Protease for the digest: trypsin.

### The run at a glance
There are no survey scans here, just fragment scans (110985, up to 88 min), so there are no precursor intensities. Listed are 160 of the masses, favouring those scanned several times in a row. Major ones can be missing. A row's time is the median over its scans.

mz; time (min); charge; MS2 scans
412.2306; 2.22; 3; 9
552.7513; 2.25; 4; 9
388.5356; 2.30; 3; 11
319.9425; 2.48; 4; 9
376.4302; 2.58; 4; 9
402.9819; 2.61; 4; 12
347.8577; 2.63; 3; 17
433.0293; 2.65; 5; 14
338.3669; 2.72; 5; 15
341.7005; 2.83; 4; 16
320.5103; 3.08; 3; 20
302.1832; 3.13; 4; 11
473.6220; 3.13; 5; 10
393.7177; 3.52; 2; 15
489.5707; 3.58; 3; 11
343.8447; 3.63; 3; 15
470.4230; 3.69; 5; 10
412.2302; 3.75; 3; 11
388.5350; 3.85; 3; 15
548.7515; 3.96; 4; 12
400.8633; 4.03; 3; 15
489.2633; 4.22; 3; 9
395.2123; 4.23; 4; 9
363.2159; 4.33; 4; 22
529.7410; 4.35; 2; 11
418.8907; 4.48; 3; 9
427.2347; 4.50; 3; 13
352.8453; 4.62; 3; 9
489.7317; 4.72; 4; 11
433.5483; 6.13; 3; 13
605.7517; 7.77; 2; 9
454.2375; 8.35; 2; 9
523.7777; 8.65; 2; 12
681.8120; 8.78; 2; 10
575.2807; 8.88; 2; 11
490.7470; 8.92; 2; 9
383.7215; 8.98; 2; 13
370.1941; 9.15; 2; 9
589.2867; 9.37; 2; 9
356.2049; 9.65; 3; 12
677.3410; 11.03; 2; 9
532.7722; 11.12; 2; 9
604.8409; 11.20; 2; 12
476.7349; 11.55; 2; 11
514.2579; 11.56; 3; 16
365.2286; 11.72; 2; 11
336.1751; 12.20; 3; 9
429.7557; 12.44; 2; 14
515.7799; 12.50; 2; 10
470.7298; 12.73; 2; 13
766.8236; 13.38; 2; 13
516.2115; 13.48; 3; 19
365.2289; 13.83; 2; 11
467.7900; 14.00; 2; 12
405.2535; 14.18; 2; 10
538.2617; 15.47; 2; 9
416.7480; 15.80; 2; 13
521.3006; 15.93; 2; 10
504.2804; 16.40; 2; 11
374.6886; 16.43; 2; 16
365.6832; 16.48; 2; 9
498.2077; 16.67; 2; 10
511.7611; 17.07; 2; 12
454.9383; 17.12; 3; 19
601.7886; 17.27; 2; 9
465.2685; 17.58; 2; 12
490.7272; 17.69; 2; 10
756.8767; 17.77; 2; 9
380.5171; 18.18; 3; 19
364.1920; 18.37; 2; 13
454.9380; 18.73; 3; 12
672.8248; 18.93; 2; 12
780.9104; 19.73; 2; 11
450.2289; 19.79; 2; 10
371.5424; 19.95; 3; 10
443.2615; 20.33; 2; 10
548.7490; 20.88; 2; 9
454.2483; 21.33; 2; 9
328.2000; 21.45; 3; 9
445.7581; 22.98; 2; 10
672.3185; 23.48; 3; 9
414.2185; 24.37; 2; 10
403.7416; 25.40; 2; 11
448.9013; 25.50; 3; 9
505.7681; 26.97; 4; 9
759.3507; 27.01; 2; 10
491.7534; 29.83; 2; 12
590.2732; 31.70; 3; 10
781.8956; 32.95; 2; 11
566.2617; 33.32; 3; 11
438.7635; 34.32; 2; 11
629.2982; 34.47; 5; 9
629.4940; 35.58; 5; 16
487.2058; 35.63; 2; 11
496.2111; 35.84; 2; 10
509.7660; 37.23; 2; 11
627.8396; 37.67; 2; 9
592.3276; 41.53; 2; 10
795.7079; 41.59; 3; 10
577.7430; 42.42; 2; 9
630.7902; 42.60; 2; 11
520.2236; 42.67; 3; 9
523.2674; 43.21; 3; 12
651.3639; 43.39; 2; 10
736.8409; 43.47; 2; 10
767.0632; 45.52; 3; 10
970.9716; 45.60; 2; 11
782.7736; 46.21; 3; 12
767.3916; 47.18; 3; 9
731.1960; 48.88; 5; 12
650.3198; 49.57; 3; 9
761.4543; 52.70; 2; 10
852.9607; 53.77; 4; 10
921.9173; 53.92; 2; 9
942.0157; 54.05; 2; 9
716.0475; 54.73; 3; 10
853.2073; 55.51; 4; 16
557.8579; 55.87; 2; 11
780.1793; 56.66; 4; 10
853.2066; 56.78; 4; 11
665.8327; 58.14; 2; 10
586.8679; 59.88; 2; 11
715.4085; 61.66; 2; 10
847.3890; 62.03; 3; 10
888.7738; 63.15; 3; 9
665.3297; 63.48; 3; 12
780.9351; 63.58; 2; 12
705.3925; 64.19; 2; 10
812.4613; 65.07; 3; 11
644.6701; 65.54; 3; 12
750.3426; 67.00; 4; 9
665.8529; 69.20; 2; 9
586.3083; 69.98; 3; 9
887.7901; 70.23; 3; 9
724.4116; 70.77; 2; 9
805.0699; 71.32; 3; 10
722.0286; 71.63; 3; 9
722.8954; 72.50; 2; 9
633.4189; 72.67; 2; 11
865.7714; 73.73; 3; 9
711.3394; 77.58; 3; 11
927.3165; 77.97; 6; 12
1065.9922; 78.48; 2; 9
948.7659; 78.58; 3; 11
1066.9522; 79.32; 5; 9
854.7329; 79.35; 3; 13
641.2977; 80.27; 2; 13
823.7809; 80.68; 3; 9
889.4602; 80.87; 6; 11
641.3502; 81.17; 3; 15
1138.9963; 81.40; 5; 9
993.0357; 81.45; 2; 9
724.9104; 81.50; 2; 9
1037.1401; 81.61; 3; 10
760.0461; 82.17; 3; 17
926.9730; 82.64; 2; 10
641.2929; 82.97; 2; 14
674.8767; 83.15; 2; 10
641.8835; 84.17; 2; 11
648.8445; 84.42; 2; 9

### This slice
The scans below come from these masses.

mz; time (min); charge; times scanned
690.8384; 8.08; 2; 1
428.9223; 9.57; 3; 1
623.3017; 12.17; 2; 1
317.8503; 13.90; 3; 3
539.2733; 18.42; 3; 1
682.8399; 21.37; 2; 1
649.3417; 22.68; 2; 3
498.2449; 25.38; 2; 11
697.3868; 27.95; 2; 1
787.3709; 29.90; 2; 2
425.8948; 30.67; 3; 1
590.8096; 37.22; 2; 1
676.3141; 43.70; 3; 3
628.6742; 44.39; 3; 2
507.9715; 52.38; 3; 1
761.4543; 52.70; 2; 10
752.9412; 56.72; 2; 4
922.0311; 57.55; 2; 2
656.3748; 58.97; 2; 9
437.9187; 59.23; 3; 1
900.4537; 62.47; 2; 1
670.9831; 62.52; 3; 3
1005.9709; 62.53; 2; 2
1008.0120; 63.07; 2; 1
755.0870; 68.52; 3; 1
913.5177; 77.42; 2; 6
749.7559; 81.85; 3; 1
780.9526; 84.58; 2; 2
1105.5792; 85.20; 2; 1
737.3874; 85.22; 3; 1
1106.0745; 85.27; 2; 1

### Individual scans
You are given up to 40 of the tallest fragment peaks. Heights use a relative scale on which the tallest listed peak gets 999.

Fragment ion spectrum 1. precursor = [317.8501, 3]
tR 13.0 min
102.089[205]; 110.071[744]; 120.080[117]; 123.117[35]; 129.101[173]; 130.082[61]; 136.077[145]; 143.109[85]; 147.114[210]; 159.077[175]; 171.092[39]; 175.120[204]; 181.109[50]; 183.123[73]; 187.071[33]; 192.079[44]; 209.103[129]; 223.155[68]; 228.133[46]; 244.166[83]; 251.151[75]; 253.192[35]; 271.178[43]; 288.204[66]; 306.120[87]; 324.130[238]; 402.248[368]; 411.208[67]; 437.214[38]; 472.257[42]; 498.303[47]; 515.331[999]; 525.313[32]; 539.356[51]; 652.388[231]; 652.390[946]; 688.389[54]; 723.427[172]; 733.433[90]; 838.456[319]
Annotation:
110.071,imm(H)
159.077,DA-CO internal
175.120,y(1)+
181.109,AH-CO internal
187.071,DA internal
209.103,AH internal
223.155,HL-CO internal
228.133,LN internal
251.151,HL internal
271.178,y(2)-NH3+
288.204,y(2)+
324.130,DAH internal
402.248,y(3)+
437.214,b(4)+
498.303,y(4)-NH3+
515.331,y(4)+
652.388,y(5)+
723.427,y(6)+
838.456,y(7)+
Interpretation: LDAHLNLR (99%)

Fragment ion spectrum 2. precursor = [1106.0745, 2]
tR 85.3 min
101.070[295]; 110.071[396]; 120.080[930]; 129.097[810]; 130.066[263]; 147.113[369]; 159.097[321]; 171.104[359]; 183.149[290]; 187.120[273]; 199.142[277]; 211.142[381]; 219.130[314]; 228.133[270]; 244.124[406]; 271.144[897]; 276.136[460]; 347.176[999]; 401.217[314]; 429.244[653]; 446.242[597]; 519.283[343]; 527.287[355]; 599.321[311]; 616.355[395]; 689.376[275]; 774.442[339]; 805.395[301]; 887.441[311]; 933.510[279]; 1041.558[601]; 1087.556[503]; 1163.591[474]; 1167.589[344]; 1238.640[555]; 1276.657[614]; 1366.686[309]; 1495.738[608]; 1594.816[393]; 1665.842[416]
Annotation:
101.070,a(1)+
120.080,imm(F)
147.113,y(1)+
199.142,VV internal
228.133,NL internal
276.136,b(2)+
347.176,b(3)+
446.242,b(4)+
599.321,b(6)-NH3+
616.355,b(6)+
774.442,y(6)+
1041.558,y(18)++
1167.589,y(9)+
1238.640,y(10)+
1366.686,y(11)+
1495.738,y(12)+
1594.816,y(13)+
1665.842,y(14)+
Interpretation: QFAVVAVEQAETYWNLITK via the M+1 peak (99%)

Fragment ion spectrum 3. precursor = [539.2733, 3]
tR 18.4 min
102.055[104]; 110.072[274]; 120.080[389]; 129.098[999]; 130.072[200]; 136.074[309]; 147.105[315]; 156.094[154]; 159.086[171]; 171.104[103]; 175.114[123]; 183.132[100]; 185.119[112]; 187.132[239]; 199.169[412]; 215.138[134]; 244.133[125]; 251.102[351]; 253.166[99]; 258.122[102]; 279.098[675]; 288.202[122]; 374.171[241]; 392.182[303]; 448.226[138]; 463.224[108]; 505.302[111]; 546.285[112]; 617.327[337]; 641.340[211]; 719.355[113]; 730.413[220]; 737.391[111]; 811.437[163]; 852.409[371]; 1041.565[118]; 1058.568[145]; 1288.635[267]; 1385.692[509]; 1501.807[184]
Annotation:
102.055,imm(E)
288.202,y(2)+
546.285,y(4)+
617.327,y(5)+
730.413,y(6)+
1288.635,y(11)+
1385.692,y(12)+
Interpretation: GATPAEDDKLAEELR via the M+1 peak (85%)

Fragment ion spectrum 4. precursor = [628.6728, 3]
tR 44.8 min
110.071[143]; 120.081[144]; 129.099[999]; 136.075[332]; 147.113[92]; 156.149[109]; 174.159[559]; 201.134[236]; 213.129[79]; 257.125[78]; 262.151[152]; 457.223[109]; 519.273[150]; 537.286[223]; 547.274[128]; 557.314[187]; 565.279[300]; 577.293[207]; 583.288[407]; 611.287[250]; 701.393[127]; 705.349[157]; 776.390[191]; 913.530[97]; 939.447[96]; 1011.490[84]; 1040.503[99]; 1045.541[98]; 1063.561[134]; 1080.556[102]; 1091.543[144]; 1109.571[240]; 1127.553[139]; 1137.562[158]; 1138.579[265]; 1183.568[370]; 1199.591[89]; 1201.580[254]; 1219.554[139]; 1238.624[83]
Annotation:
136.075,imm(Y)
262.151,y(2)+
577.293,y(5)+
705.349,y(6)+
776.390,y(7)+
939.447,y(8)+
1040.503,y(9)+
Interpretation: EKPYVILTYAQSLDSR via the M+1 peak (90%)

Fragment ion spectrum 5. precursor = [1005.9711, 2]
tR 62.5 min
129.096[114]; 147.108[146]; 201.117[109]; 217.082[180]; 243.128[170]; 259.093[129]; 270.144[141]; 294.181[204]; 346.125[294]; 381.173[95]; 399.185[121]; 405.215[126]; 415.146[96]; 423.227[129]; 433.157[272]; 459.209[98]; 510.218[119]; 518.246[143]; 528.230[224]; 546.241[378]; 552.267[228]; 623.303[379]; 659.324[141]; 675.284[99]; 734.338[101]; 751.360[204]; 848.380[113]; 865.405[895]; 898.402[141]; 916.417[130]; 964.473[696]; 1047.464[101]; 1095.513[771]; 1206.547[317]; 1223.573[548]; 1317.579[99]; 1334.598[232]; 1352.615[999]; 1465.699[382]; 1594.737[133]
Annotation:
217.082,SE internal
259.093,EE internal
270.144,b(3)-H2O+
294.181,y(2)+
346.125,SEE internal
399.185,b(4)-H2O+
405.215,y(3)-H2O+
423.227,y(3)+
433.157,SSEE internal
459.209,SEEI internal
518.246,a(5)+
528.230,b(5)-H2O+
546.241,b(5)+
552.267,y(4)+
623.303,y(5)+
659.324,b(6)+
734.338,y(6)-NH3+
751.360,y(6)+
848.380,y(7)-NH3+
865.405,y(7)+
916.417,b(8)+
964.473,y(8)+
1047.464,b(9)+
1095.513,y(9)+
1206.547,y(10)-NH3+
1223.573,y(10)+
1334.598,y(11)-H2O+
1352.615,y(11)+
1465.699,y(12)+
1594.737,y(13)+
Interpretation: LSSEEIEQMVNQAEEFK (99%)

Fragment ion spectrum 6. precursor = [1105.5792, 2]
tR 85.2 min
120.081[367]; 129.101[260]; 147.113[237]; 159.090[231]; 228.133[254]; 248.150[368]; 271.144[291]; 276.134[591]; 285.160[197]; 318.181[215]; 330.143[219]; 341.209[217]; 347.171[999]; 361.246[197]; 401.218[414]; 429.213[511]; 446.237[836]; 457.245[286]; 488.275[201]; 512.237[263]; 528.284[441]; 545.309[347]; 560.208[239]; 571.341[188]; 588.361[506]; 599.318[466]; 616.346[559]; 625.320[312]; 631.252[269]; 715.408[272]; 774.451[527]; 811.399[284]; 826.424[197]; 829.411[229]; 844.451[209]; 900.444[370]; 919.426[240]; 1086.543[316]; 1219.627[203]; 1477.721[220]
Annotation:
120.081,imm(F)
129.101,y(1)-H2O+
147.113,y(1)+
159.090,imm(W)
228.133,NL internal
276.134,b(2)+
318.181,FAV internal
330.143,b(3)-NH3+
347.171,b(3)+
361.246,y(3)+
429.213,b(4)-NH3+
446.237,b(4)+
528.284,b(5)-NH3+
545.309,b(5)+
571.341,y(5)-NH3+
599.318,b(6)-NH3+
616.346,b(6)+
715.408,b(7)+
774.451,y(6)+
844.451,b(8)+
1477.721,y(12)-H2O+
Interpretation: QFAVVAVEQAETYWNLITK (99%)

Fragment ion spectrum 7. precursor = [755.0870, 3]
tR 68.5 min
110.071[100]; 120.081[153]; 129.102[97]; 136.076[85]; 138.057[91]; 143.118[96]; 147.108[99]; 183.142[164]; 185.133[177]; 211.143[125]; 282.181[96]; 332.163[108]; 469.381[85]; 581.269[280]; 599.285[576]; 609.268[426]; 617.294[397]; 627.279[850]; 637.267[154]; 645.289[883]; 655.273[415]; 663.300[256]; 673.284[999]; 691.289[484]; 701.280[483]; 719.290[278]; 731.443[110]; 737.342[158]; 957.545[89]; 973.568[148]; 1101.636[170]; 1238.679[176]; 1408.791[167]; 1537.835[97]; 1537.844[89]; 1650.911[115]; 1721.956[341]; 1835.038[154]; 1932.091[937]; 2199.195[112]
Annotation:
110.071,imm(H)
282.181,PLA internal
332.163,b(3)+
731.443,y(7)+
957.545,y(18)-H2O++
973.568,y(9)+
1101.636,y(10)+
1238.679,y(11)+
1408.791,y(13)+
1537.835,y(14)+
1650.911,y(15)+
1721.956,y(16)+
1835.038,y(17)+
1932.091,y(18)+
Interpretation: IAM(ox)PLAIEGLHQIEGSLSVLR (99%)

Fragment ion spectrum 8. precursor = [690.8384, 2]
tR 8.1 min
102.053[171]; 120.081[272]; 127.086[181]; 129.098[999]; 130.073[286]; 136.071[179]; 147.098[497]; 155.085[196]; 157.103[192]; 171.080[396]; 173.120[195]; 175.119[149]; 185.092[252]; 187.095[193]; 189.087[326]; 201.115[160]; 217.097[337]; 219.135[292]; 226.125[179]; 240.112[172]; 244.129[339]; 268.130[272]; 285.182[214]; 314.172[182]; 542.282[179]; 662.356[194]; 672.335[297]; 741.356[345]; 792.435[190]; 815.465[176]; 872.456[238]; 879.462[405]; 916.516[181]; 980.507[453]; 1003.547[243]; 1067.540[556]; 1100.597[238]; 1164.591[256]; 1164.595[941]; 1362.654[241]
Annotation:
189.087,a(2)+
792.435,y(7)+
815.465,y(8)-CH4SO+
879.462,y(8)+
916.516,y(9)-CH4SO+
980.507,y(9)+
1003.547,y(10)-CH4SO+
1067.540,y(10)+
1100.597,y(11)-CH4SO+
1164.591,y(11)+
Interpretation: DTPSTSGM(ox)QLTVK (90%)

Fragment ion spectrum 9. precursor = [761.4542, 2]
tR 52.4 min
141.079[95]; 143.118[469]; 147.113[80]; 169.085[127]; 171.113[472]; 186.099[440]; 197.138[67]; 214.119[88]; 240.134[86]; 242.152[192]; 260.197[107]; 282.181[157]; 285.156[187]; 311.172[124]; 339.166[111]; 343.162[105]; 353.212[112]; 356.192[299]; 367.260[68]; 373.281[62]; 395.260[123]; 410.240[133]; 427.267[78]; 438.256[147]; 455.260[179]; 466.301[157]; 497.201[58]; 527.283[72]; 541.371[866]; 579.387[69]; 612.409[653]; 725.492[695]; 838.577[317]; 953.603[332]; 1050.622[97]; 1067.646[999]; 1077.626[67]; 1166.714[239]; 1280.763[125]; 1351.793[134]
Annotation:
143.118,a(2)+
147.113,y(1)+
171.113,b(2)+
214.119,NV internal
240.134,APA internal
242.152,b(3)+
260.197,y(2)+
282.181,IAP internal
285.156,VAN internal
339.166,b(4)-NH3+
343.162,NDI internal
356.192,b(4)+
373.281,y(3)+
427.267,a(5)+
455.260,b(5)+
541.371,y(5)+
612.409,y(6)+
725.492,y(7)+
838.577,y(8)+
953.603,y(9)+
1050.622,y(10)-NH3+
1067.646,y(10)+
1166.714,y(11)+
1280.763,y(12)+
1351.793,y(13)+
Interpretation: AVANVNDIIAPALIK (99%)

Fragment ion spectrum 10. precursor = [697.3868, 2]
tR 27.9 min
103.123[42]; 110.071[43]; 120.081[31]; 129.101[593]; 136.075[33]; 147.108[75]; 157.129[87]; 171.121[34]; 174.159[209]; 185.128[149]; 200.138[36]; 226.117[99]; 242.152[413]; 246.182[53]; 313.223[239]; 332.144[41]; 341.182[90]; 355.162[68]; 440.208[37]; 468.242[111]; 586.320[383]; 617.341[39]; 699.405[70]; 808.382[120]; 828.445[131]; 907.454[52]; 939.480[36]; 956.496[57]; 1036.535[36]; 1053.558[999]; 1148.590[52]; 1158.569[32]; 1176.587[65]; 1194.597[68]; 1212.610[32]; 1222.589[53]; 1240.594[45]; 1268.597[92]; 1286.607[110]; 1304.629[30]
Annotation:
129.101,y(1)-H2O+
185.128,b(2)+
226.117,PQ internal
242.152,b(3)+
246.182,y(2)+
355.162,PQE internal
468.242,PQEL internal
586.320,y(5)+
699.405,y(6)+
828.445,y(7)+
939.480,y(8)-NH3+
956.496,y(8)+
1036.535,y(9)-NH3+
1053.558,y(9)+
1148.590,b(11)+
Interpretation: LAGVPQELPQDVK (99%)

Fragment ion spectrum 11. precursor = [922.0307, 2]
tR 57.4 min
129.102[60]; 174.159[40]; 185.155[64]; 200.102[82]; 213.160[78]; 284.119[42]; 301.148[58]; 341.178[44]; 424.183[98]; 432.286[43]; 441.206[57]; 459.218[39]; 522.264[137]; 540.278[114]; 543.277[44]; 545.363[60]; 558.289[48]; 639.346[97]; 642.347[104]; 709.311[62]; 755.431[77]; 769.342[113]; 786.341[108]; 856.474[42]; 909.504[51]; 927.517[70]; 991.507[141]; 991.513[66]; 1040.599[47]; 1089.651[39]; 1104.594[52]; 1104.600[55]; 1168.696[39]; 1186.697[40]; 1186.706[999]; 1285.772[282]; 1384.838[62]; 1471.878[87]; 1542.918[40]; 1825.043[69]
Annotation:
129.102,y(1)-H2O+
200.102,b(2)+
213.160,LV internal
284.119,b(3)-NH3+
301.148,b(3)+
432.286,y(4)+
441.206,b(5)-H2O+
459.218,b(5)+
540.278,b(6)-H2O+
543.277,PSASSL internal
545.363,y(5)+
558.289,b(6)+
639.346,b(7)-H2O+
1089.651,y(11)+
1168.696,y(12)-H2O+
1186.706,y(12)+
1285.772,y(13)+
1384.838,y(14)+
1471.878,y(15)+
1542.918,y(16)+
Interpretation: QATASVVPSASSLVITALK (99%)

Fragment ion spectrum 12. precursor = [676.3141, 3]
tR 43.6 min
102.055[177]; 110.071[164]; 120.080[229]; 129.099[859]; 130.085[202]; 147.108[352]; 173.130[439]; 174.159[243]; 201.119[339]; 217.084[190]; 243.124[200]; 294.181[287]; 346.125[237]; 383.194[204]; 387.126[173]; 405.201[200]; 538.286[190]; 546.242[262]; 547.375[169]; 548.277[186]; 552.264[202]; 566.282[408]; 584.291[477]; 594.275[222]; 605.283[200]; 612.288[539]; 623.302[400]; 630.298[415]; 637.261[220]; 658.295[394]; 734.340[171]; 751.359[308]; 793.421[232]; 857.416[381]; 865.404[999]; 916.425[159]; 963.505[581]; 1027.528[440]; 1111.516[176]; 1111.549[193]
Compared with scan 5, the neutral mass is about 15.99 Da heavier. The peaks in common include scan 5's b(5)+, b(8)+, y(2)+, y(4)+, y(5)+, y(6)+ and y(7)+. Moved by the same mass: that scan's y(9)+ to 1111.516.
Annotation:
102.055,imm(E)
120.080,imm(F)
130.085,y(1)-NH3+
173.130,a(2)+
294.181,y(2)+
346.125,SEE internal
546.242,b(5)+
552.264,y(4)+
605.283,y(5)-H2O+
623.302,y(5)+
734.340,y(6)-NH3+
751.359,y(6)+
865.404,y(7)+
916.425,b(8)+
1111.516,y(9)+
Interpretation: LSSEEIEQM(ox)VNQAEEFK (90%)

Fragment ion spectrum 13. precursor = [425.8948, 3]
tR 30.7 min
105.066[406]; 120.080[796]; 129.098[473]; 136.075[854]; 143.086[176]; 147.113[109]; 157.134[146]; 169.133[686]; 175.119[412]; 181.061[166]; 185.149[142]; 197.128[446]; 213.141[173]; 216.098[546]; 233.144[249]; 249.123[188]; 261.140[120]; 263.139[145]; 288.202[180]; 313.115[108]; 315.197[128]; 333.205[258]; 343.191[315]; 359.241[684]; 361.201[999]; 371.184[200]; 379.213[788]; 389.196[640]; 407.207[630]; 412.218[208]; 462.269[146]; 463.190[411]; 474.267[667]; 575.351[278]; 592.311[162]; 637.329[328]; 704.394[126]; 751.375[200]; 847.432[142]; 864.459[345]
Annotation:
136.075,imm(Y)
175.119,y(1)+
216.098,b(2)+
288.202,y(2)+
359.241,y(3)+
412.218,b(4)+
474.267,y(4)+
637.329,y(5)+
751.375,y(6)+
847.432,y(7)-NH3+
864.459,y(7)+
Interpretation: SQPVLNYDALR (99%)

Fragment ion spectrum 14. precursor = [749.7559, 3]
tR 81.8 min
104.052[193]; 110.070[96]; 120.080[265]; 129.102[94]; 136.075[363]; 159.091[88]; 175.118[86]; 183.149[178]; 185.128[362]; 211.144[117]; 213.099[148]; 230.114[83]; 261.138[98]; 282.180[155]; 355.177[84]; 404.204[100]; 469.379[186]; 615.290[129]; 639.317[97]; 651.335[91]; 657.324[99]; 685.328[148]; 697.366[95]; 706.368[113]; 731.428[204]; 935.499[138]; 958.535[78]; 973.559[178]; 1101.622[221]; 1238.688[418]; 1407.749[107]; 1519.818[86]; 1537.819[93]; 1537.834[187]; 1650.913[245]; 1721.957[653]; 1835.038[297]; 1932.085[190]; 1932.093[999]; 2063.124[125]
Against scan 7, the neutral mass is about 15.99 Da lighter. Shared peaks include that scan's y(9)+, y(10)+, y(11)+, y(14)+, y(15)+, y(16)+, y(17)+ and y(18)+.
Annotation:
104.052,imm(M)
110.070,imm(H)
175.118,y(1)+
183.149,PL-CO internal
185.128,b(2)+
211.144,PL internal
282.180,PLA internal
973.559,y(9)+
1101.622,y(10)+
1238.688,y(11)+
1519.818,y(14)-H2O+
1537.834,y(14)+
1650.913,y(15)+
1721.957,y(16)+
1835.038,y(17)+
1932.093,y(18)+
2063.124,y(19)+
Interpretation: IAMPLAIEGLHQIEGSLSVLR (99%)

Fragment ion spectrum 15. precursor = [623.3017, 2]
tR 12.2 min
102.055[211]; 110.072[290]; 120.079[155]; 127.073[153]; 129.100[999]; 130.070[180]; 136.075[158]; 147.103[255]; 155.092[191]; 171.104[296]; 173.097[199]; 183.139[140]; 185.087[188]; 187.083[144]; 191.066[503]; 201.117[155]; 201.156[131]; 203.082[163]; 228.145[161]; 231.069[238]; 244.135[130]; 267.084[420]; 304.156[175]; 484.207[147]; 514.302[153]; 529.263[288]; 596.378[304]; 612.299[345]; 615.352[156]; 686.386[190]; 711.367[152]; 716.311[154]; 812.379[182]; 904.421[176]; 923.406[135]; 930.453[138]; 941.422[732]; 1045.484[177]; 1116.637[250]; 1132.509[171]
Annotation:
102.055,imm(E)
514.302,y(4)+
615.352,y(5)+
686.386,y(6)+
930.453,y(8)+
1045.484,y(9)+
1132.509,y(10)+
Interpretation: LSDDEATPELR (90%)

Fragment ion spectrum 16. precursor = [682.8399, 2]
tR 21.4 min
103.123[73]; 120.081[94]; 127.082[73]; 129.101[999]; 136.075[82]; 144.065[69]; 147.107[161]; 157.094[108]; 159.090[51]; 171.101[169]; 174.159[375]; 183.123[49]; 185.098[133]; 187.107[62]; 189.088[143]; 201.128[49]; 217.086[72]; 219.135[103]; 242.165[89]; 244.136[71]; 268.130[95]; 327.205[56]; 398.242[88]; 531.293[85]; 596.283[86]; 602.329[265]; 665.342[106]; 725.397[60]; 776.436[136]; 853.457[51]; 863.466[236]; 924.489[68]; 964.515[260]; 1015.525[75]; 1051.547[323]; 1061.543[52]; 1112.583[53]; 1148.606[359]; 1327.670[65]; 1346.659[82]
Compared with scan 8, the neutral mass is about 16.00 Da lighter. Shifted by that mass: scan 8's y(7)+ to 776.436, y(8)+ to 863.466, y(9)+ to 964.515, y(10)+ to 1051.547, y(11)+ to 1148.606.
Annotation:
129.101,y(1)-H2O+
189.088,a(2)+
217.086,b(2)+
776.436,y(7)+
863.466,y(8)+
964.515,y(9)+
1051.547,y(10)+
1148.606,y(11)+
Interpretation: DTPSTSGMQLTVK (90%)

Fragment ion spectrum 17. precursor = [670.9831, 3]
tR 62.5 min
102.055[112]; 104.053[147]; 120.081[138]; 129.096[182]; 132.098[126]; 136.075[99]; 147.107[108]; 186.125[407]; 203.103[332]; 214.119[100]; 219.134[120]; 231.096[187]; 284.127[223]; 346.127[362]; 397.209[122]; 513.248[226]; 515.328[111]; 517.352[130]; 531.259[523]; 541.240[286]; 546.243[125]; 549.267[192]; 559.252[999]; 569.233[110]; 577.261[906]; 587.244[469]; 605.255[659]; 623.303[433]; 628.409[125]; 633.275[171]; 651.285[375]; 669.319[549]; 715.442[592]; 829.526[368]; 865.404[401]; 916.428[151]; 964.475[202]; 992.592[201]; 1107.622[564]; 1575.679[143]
The same neutral mass as scan 5, at another charge and at about the same time. Recurring here: that scan's b(5)+, b(8)+, y(5)+, y(7)+ and y(8)+.
Annotation:
102.055,imm(E)
104.053,imm(M)
120.081,imm(F)
546.243,b(5)+
623.303,y(5)+
865.404,y(7)+
916.428,b(8)+
964.475,y(8)+
Interpretation: LSSEEIEQMVNQAEEFK (90%)

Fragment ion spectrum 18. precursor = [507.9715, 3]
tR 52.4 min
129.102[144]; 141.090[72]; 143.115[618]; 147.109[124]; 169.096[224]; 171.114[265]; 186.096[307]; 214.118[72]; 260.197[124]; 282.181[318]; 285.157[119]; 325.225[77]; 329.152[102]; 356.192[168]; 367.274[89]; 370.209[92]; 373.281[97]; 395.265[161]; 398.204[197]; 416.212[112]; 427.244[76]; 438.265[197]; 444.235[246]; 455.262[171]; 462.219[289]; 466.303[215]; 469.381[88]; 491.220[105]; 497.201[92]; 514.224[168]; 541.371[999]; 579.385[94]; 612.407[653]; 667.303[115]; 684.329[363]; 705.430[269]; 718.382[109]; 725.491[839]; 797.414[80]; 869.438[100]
Same neutral mass as scan 9, in a different charge state and at about the same time. Recurring here: scan 9's b(2)+, b(4)+, b(5)+, y(2)+, y(3)+, y(5)+, y(6)+ and y(7)+.
Annotation:
129.102,y(1)-H2O+
169.096,AP internal
171.114,b(2)+
214.118,NV internal
260.197,y(2)+
282.181,IAP internal
285.157,VAN internal
356.192,b(4)+
373.281,y(3)+
395.265,IIAP internal
455.262,b(5)+
541.371,y(5)+
612.407,y(6)+
667.303,b(7)-NH3+
684.329,b(7)+
725.491,y(7)+
797.414,b(8)+
Interpretation: AVANVNDIIAPALIK (99%)

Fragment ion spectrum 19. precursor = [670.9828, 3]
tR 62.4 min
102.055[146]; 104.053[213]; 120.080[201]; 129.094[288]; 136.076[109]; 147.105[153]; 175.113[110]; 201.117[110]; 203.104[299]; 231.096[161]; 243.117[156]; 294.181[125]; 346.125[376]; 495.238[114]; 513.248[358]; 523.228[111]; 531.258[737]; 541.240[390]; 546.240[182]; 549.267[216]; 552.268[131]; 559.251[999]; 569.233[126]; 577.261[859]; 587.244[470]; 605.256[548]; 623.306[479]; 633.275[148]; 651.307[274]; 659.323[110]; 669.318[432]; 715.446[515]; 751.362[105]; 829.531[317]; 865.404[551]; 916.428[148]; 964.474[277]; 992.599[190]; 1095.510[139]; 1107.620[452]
Same precursor as scan 17 and at about the same time. Recurring here: that scan's b(5)+, b(8)+, y(5)+, y(7)+ and y(8)+.
Annotation:
102.055,imm(E)
104.053,imm(M)
120.080,imm(F)
294.181,y(2)+
346.125,SEE internal
546.240,b(5)+
552.268,y(4)+
623.306,y(5)+
659.323,b(6)+
751.362,y(6)+
865.404,y(7)+
916.428,b(8)+
964.474,y(8)+
1095.510,y(9)+
Interpretation: LSSEEIEQMVNQAEEFK (99%)

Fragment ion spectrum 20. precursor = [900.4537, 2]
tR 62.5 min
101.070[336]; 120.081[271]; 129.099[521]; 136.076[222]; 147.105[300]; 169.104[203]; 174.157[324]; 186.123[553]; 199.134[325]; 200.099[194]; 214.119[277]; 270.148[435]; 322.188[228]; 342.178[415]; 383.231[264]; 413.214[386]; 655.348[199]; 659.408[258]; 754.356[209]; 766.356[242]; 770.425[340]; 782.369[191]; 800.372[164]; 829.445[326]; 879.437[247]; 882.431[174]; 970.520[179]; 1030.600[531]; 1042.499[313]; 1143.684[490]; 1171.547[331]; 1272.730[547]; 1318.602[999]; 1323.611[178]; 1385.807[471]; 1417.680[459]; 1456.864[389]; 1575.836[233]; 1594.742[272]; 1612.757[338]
Annotation:
120.081,imm(F)
136.076,imm(Y)
270.148,b(3)+
322.188,y(2)+
342.178,INN internal
383.231,b(4)+
766.356,y(6)+
879.437,y(7)+
1042.499,y(8)+
1171.547,y(9)+
1318.602,y(10)+
1417.680,y(11)+
Interpretation: TPALVFEYINNTDFR (99%)

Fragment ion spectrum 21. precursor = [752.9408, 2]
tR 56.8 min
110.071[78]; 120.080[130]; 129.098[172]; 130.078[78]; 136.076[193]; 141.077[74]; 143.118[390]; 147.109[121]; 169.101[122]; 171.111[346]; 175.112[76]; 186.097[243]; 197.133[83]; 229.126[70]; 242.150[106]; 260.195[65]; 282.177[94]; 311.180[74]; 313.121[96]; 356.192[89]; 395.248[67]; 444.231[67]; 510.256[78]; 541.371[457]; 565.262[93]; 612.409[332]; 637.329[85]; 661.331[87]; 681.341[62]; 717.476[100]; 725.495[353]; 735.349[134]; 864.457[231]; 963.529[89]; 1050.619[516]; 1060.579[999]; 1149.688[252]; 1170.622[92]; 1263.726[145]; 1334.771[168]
Compared with scan 18, this peptide measures about 17.03 Da lighter. The peaks in common include that scan's b(2)+, b(4)+, y(2)+, y(5)+, y(6)+ and y(7)+.
Annotation:
143.118,a(2)+
171.111,b(2)+
242.150,b(3)+
260.195,y(2)+
356.192,b(4)+
541.371,y(5)+
612.409,y(6)+
725.495,y(7)+
1050.619,y(10)+
1149.688,y(11)+
1263.726,y(12)+
1334.771,y(13)+
Interpretation: AVANVN(-nh3)DIIAPALIK (70%)

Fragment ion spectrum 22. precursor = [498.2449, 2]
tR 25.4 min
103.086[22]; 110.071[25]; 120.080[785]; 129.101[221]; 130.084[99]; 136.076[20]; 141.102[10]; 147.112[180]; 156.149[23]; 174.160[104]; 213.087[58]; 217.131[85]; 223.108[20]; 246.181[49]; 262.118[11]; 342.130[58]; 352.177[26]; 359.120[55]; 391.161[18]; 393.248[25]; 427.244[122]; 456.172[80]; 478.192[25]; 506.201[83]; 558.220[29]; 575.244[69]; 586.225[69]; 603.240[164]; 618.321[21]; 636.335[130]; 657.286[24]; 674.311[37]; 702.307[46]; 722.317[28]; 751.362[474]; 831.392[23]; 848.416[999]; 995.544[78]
Annotation:
120.080,imm(F)
129.101,y(1)-H2O+
130.084,y(1)-NH3+
147.112,y(1)+
213.087,PD internal
217.131,a(2)+
246.181,y(2)+
262.118,NF internal
342.130,PDE internal
359.120,DEN internal
391.161,ENF internal
393.248,y(3)+
456.172,PDEN internal
575.244,a(5)+
603.240,b(5)+
618.321,y(5)-H2O+
636.335,y(5)+
702.307,PDENFV internal
751.362,y(6)+
831.392,y(7)-NH3+
848.416,y(7)+
Interpretation: FPDENFVK (99%)

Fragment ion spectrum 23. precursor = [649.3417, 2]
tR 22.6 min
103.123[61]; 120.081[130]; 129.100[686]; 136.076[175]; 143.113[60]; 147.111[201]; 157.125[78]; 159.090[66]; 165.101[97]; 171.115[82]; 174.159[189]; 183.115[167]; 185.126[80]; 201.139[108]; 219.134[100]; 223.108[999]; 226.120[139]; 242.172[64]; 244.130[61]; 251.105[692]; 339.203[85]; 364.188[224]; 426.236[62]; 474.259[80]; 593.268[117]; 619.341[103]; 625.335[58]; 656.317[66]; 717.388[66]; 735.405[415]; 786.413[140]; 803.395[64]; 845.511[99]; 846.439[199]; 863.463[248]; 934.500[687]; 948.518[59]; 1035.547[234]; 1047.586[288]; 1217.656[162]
Annotation:
136.076,imm(Y)
147.111,y(1)+
223.108,a(2)+
226.120,PQ internal
251.105,b(2)+
339.203,PQL internal
364.188,b(3)+
426.236,SPQL internal
717.388,y(6)-H2O+
735.405,y(6)+
846.439,y(7)-NH3+
863.463,y(7)+
934.500,y(8)+
1047.586,y(9)+
Interpretation: SYLAQSPQLYK (99%)

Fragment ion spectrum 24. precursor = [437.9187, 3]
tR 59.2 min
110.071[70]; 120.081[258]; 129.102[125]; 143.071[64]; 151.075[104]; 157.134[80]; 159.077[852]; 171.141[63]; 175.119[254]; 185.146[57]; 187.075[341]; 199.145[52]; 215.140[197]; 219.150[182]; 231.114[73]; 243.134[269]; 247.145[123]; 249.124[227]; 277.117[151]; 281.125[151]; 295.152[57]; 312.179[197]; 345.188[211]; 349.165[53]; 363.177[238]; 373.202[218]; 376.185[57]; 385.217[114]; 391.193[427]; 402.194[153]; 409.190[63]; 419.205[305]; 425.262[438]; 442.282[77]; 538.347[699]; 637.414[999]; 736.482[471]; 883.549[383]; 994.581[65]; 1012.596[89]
Annotation:
110.071,imm(H)
120.081,imm(F)
159.077,a(2)+
175.119,y(1)+
199.145,VV internal
215.140,LE-CO internal
219.150,FV-CO internal
243.134,LE internal
247.145,FV internal
249.124,EF-CO internal
277.117,EF internal
295.152,y(2)-NH3+
312.179,y(2)+
376.185,EFV internal
425.262,y(3)+
442.282,y(7)++
538.347,y(4)+
637.414,y(5)+
736.482,y(6)+
883.549,y(7)+
994.581,y(8)-H2O+
1012.596,y(8)+
Interpretation: DALEFVVLLHR (99%)

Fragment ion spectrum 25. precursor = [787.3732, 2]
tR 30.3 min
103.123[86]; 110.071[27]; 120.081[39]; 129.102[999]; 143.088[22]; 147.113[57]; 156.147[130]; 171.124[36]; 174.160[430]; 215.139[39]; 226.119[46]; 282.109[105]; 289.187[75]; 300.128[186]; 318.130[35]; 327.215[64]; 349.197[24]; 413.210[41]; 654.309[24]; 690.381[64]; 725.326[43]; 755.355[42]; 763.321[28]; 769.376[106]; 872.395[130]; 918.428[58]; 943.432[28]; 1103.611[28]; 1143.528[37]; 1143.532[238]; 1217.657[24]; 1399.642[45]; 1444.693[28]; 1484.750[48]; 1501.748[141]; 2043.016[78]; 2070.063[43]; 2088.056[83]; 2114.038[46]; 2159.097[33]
Annotation:
129.102,y(1)-H2O+
147.113,y(1)+
318.130,b(3)+
654.309,y(6)+
755.355,y(7)+
918.428,y(8)+
1143.532,y(10)+
1444.693,y(13)+
Interpretation: (ac)-SSTLPQYTASDYAK (90%)

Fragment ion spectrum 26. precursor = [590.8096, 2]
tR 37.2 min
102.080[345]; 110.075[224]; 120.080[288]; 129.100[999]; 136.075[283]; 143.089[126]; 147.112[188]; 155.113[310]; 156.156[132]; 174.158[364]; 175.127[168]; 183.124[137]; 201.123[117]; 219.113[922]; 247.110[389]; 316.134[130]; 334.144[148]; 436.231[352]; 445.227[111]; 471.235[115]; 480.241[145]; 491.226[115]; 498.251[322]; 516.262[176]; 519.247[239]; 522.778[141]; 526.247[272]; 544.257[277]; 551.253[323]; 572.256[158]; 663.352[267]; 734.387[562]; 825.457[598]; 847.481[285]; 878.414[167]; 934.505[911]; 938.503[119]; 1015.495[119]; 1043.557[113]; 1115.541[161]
Annotation:
120.080,imm(F)
219.113,a(2)+
247.110,b(2)+
316.134,b(3)-H2O+
334.144,b(3)+
436.231,y(4)+
663.352,y(6)+
734.387,y(7)+
847.481,y(8)+
934.505,y(9)+
Interpretation: M(ox)VSIAINGFGR (99%)

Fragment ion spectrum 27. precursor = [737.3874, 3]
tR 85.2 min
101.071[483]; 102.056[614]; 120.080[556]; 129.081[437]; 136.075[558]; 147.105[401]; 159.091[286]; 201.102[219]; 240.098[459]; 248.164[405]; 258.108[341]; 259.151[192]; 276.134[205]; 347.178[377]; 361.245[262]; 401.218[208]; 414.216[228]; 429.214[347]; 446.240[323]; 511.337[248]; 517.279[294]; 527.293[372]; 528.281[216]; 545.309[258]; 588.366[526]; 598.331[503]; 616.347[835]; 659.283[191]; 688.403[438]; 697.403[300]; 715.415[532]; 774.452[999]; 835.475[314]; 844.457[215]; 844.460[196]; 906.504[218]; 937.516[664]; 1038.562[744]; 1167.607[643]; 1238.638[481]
The same neutral mass as scan 6, in a different charge state and at about the same time. Recurring here: that scan's b(2)+, b(4)+, b(5)+, b(6)+, b(7)+, b(8)+, y(3)+ and y(6)+.
Annotation:
101.071,a(1)+
102.056,imm(E)
120.080,imm(F)
136.075,imm(Y)
159.091,imm(W)
240.098,EQ-H2O internal
248.164,y(2)+
258.108,EQ internal
276.134,b(2)+
361.245,y(3)+
414.216,WNL internal
429.214,b(4)-NH3+
446.240,b(4)+
527.293,b(5)-H2O+
528.281,b(5)-NH3+
545.309,b(5)+
598.331,b(6)-H2O+
616.347,b(6)+
697.403,b(7)-H2O+
715.415,b(7)+
774.452,y(6)+
844.457,b(8)+
937.516,y(7)+
1038.562,y(8)+
1167.607,y(9)+
1238.638,y(10)+
Interpretation: QFAVVAVEQAETYWNLITK (99%)

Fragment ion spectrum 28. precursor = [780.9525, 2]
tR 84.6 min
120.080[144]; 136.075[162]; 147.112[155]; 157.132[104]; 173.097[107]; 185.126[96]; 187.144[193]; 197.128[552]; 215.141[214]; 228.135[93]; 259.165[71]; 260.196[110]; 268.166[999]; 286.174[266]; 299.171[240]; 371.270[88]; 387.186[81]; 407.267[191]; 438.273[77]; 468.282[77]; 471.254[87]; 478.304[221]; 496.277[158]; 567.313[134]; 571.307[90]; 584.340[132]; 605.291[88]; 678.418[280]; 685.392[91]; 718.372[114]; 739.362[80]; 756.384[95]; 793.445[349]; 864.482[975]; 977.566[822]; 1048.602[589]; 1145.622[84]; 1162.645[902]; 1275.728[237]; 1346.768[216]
Annotation:
120.080,imm(F)
147.112,y(1)+
187.144,a(2)+
197.128,b(2)-H2O+
215.141,b(2)+
228.135,LN internal
260.196,y(2)+
268.166,b(3)-H2O+
286.174,b(3)+
299.171,ALN internal
387.186,LADS internal
407.267,y(3)+
478.304,y(4)+
496.277,b(5)-NH3+
567.313,b(6)-NH3+
584.340,b(6)+
678.418,y(6)+
793.445,y(7)+
864.482,y(8)+
977.566,y(9)+
1048.602,y(10)+
1145.622,y(11)-NH3+
1162.645,y(11)+
1275.728,y(12)+
1346.768,y(13)+
Interpretation: LTALNALADSLAFIK (99%)

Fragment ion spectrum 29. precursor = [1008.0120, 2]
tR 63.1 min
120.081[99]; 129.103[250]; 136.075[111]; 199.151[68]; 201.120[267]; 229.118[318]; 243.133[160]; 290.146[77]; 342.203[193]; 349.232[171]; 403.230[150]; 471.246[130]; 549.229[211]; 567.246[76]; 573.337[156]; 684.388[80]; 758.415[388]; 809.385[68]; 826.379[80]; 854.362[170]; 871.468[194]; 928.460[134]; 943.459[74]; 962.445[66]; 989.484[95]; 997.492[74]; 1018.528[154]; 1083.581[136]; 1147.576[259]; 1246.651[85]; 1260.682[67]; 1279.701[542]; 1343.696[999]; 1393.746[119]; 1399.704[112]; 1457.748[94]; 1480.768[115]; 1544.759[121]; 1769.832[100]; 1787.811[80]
Annotation:
201.120,a(2)+
229.118,b(2)+
243.133,IE internal
290.146,y(2)+
342.203,b(3)+
403.230,y(3)+
471.246,b(4)+
573.337,y(5)+
758.415,y(7)+
997.492,b(9)+
1018.528,y(9)+
1083.581,y(10)-CH4SO+
1147.576,y(10)+
1246.651,y(11)+
1279.701,y(12)-CH4SO+
1343.696,y(12)+
1393.746,y(13)-CH4SO+
1457.748,y(13)+
1480.768,y(14)-CH4SO+
1544.759,y(14)+
Interpretation: DIIESNPVEM(ox)LGQGIIDR (99%)

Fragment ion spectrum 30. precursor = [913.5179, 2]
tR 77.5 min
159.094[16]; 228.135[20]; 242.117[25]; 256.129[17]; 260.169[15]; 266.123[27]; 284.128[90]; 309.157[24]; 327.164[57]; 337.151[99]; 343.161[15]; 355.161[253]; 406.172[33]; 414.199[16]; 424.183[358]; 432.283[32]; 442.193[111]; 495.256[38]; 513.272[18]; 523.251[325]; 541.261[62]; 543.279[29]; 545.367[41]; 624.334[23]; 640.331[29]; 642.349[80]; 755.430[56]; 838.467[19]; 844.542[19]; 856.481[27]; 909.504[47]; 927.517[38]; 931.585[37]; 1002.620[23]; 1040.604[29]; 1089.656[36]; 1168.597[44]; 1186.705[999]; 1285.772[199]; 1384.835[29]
Relative to scan 11, the neutral mass is about 17.03 Da lighter. The peaks in common include scan 11's y(4)+, y(5)+, y(11)+, y(12)+, y(13)+ and y(14)+. Shifted by that mass: that scan's b(5)+ to 442.193, b(6)+ to 541.261.
Annotation:
256.129,a(3)+
327.164,a(4)+
337.151,b(4)-H2O+
343.161,PSAS internal
355.161,b(4)+
414.199,a(5)+
424.183,b(5)-H2O+
432.283,y(4)+
442.193,b(5)+
523.251,b(6)-H2O+
541.261,b(6)+
543.279,PSASSL internal
545.367,y(5)+
640.331,b(7)+
931.585,y(9)+
1002.620,y(10)+
1089.656,y(11)+
1186.705,y(12)+
1285.772,y(13)+
1384.835,y(14)+
Interpretation: (pyro)-QATASVVPSASSLVITALK (99%)

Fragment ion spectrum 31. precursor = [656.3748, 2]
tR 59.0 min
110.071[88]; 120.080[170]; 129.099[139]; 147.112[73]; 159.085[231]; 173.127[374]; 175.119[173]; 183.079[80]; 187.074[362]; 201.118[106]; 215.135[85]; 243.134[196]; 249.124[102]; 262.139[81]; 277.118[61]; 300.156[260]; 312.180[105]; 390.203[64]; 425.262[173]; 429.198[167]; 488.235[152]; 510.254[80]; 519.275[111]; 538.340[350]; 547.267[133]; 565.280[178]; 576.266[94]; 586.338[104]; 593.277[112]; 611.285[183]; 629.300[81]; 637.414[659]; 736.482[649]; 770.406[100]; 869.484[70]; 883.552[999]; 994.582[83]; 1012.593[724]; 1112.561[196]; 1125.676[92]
The same neutral mass as scan 24, in a different charge state and at about the same time. The peaks in common include scan 24's y(1)+, y(2)+, y(3)+, y(5)+, y(6)+, y(7)+ and y(8)+.
Annotation:
110.071,imm(H)
120.080,imm(F)
175.119,y(1)+
187.074,b(2)+
243.134,LE internal
249.124,EF-CO internal
277.118,EF internal
300.156,b(3)+
312.180,y(2)+
390.203,LEF internal
425.262,y(3)+
429.198,b(4)+
576.266,b(5)+
637.414,y(5)+
736.482,y(6)+
869.484,b(8)-H2O+
883.552,y(7)+
994.582,y(8)-H2O+
1012.593,y(8)+
1125.676,y(9)+
Interpretation: DALEFVVLLHR (99%)

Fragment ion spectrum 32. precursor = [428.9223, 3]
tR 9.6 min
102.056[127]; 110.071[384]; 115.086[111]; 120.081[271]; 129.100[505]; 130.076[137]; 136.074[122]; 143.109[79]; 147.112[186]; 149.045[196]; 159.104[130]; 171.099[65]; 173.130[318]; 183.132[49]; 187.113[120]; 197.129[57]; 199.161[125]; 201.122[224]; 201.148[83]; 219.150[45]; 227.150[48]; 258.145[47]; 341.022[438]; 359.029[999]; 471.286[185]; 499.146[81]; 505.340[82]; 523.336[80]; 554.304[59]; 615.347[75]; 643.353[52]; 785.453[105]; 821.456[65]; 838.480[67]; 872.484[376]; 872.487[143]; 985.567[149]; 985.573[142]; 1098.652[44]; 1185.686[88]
Annotation:
102.056,imm(E)
147.112,y(1)+
258.145,y(2)-NH3+
785.453,y(7)+
872.484,y(8)+
985.567,y(9)+
1098.652,y(10)+
1185.686,y(11)+
Interpretation: VSLLSGEKPVQK (99%)

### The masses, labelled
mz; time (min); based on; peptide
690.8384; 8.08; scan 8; DTPSTSGM(ox)QLTVK
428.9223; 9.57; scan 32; VSLLSGEKPVQK
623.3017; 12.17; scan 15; LSDDEATPELR
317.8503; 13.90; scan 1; LDAHLNLR
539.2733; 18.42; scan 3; GATPAEDDKLAEELR via the M+1 peak
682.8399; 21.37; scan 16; DTPSTSGMQLTVK
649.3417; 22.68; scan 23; SYLAQSPQLYK
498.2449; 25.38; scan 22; FPDENFVK
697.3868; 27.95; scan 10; LAGVPQELPQDVK
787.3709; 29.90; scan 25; (ac)-SSTLPQYTASDYAK
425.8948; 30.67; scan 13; SQPVLNYDALR
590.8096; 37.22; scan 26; M(ox)VSIAINGFGR
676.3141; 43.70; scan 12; LSSEEIEQM(ox)VNQAEEFK
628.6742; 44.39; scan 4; EKPYVILTYAQSLDSR via the M+1 peak
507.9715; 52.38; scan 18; AVANVNDIIAPALIK
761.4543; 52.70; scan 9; AVANVNDIIAPALIK
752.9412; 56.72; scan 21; AVANVN(-nh3)DIIAPALIK (uncertain)
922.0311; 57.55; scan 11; QATASVVPSASSLVITALK
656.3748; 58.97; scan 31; DALEFVVLLHR
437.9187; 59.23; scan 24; DALEFVVLLHR
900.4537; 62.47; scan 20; TPALVFEYINNTDFR
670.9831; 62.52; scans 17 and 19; LSSEEIEQMVNQAEEFK
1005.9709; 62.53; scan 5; LSSEEIEQMVNQAEEFK
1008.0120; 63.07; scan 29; DIIESNPVEM(ox)LGQGIIDR
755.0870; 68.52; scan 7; IAM(ox)PLAIEGLHQIEGSLSVLR
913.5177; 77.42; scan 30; (pyro)-QATASVVPSASSLVITALK
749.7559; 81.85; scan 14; IAMPLAIEGLHQIEGSLSVLR
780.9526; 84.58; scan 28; LTALNALADSLAFIK
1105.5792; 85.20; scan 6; QFAVVAVEQAETYWNLITK
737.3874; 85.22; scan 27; QFAVVAVEQAETYWNLITK
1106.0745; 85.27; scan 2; QFAVVAVEQAETYWNLITK via the M+1 peak